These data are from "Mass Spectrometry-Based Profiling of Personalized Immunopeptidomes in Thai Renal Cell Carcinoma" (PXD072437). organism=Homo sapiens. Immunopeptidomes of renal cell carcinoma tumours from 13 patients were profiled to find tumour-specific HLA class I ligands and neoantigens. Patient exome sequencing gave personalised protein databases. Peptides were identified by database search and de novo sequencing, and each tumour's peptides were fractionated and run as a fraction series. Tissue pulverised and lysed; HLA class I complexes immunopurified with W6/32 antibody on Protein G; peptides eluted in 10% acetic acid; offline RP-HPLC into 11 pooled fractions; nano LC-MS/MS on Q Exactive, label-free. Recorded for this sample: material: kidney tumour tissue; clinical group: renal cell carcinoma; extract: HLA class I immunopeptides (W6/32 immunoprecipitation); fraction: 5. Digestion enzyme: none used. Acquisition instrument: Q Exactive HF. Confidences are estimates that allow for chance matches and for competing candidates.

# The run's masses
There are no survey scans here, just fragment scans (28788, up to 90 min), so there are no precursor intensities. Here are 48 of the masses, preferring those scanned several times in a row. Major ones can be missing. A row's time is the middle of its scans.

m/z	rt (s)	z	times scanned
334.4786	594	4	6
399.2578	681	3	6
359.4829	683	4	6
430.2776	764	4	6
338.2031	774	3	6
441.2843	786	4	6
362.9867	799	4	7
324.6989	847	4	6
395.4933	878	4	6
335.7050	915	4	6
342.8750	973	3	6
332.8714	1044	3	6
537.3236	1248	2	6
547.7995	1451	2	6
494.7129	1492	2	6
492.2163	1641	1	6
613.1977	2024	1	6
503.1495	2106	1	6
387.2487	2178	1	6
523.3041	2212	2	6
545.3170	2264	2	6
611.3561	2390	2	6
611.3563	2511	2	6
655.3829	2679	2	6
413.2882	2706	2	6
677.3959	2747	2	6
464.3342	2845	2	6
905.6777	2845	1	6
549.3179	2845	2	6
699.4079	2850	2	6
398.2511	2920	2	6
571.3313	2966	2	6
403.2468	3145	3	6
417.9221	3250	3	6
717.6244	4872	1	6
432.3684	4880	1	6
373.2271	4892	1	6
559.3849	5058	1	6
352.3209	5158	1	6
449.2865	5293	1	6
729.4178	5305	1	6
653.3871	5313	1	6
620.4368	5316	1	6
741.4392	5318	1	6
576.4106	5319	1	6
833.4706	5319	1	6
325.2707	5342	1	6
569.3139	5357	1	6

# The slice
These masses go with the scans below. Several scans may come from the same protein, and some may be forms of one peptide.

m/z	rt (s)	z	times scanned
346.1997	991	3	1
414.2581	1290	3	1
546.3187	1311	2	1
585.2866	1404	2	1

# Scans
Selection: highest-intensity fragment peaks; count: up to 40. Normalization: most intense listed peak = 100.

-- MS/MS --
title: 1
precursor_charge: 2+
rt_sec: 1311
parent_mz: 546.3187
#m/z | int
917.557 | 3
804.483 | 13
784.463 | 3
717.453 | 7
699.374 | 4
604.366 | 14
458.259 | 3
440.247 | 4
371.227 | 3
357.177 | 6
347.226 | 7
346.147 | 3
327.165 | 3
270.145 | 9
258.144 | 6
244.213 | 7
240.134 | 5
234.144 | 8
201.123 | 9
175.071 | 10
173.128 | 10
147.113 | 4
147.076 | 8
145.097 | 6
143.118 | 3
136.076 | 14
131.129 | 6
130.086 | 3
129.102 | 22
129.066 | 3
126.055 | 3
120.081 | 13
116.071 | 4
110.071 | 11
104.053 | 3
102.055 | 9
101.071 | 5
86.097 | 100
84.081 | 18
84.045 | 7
Labelled peaks: 84.08 is Imm-K-NH3, 86.10 is Imm-L/I, 129.10 is y1-H2O, 130.09 is y1-NH3, 147.08 is a2, 147.11 is y1, 173.13 is int SL-CO, 175.07 is b2, 201.12 is int SL, 234.14 is y2, 240.13 is int SIG-H2O, 258.14 is int SIG, 270.15 is b3-H2O, 347.23 is y3, 357.18 is b4-H2O, 371.23 is int LSIG, 604.37 is y6, 717.45 is y7, 804.48 is y8, 917.56 is y9
Interpretation: SSLSIGSIISK - secure
Source protein: Envoplakin (EVPL, Q92817)

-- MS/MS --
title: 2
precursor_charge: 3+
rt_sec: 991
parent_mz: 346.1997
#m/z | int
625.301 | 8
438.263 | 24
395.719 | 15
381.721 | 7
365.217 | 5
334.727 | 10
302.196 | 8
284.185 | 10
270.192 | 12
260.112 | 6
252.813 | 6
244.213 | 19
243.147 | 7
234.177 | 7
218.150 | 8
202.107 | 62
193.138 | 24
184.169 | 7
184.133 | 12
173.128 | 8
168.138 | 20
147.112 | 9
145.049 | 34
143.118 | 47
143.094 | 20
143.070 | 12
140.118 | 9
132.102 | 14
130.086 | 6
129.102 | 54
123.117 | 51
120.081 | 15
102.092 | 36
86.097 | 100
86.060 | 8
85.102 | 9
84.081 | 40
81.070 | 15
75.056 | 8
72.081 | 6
Labelled peaks: 84.08 is Imm-K-NH3, 86.10 is Imm-L/I, 120.08 is Imm-F, 129.10 is y1-H2O, 130.09 is y1-NH3, 143.12 is a2, 147.11 is y1, 218.15 is y2, 365.22 is y3, 625.30 is y5
Interpretation: GILKEMFAK - secure
Source protein: Bromodomain-containing protein 4 (BRD4, O60885)

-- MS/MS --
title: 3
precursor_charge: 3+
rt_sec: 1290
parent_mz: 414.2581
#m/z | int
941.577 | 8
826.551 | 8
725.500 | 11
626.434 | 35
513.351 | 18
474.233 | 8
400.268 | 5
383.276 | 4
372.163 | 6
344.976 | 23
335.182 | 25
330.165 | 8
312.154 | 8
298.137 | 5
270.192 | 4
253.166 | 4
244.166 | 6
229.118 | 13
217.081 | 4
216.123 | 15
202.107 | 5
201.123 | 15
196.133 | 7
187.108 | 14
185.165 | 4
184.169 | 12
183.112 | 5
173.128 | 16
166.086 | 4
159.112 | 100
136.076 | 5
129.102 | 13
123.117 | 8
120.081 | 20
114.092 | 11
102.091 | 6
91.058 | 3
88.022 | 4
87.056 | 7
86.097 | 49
Labelled peaks: 86.10 is Imm-L/I, 129.10 is y1-H2O, 159.11 is a2, 173.13 is int TV-CO, 183.11 is int TV-H2O, 187.11 is b2, 201.12 is int TV, 217.08 is int DT, 229.12 is int LD, 244.17 is y2, 270.19 is int LR, 312.15 is int LDT-H2O, 330.17 is int LDT, 383.28 is int LLR, 400.27 is y3, 513.35 is y4, 626.43 is y5, 725.50 is y6, 826.55 is y7, 941.58 is y8
Interpretation: SVLDTVLLRPK - secure
Source protein: Ubiquitin carboxyl-terminal hydrolase CYLD (CYLD, Q9NQC7)

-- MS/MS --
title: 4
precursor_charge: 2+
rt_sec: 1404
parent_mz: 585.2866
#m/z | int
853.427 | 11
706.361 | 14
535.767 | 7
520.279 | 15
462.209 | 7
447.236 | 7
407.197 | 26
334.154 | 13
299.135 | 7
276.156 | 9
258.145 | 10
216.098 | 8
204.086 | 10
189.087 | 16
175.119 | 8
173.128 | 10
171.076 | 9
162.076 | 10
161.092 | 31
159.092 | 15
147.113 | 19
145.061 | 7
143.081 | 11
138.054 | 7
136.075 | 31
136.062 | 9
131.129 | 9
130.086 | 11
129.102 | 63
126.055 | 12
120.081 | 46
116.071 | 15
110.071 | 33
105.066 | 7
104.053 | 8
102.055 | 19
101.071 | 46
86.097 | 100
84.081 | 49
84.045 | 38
Labelled peaks: 84.05 is Imm-E-H2O, 84.08 is Imm-K-NH3, 86.10 is Imm-L/I, 101.07 is Imm-Q, 102.06 is Imm-E, 104.05 is Imm-M, 120.08 is Imm-F, 129.10 is y1-H2O, 130.09 is y1-NH3, 147.11 is y1, 159.09 is Imm-W, 161.09 is a2, 171.08 is b2-H2O, 189.09 is b2, 216.10 is int SQ, 258.15 is y2-H2O, 276.16 is y2, 299.14 is b3-H2O, 334.15 is int FW, 407.20 is y3, 447.24 is int FWI, 520.28 is y4, 706.36 is y5, 853.43 is y6
Interpretation: TSQFWIMEK - secure
Source protein: BBSome complex assembly protein BBS10 (BBS10, Q8TAM1)

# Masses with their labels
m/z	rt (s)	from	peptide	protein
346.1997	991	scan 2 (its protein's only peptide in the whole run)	GILKEMFAK	BRD4 (rests on one peptide)
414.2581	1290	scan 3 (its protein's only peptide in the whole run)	SVLDTVLLRPK	CYLD (rests on one peptide)
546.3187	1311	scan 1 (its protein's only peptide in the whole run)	SSLSIGSIISK	EVPL (rests on one peptide)
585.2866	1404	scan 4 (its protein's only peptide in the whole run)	TSQFWIMEK	BBS10 (rests on one peptide)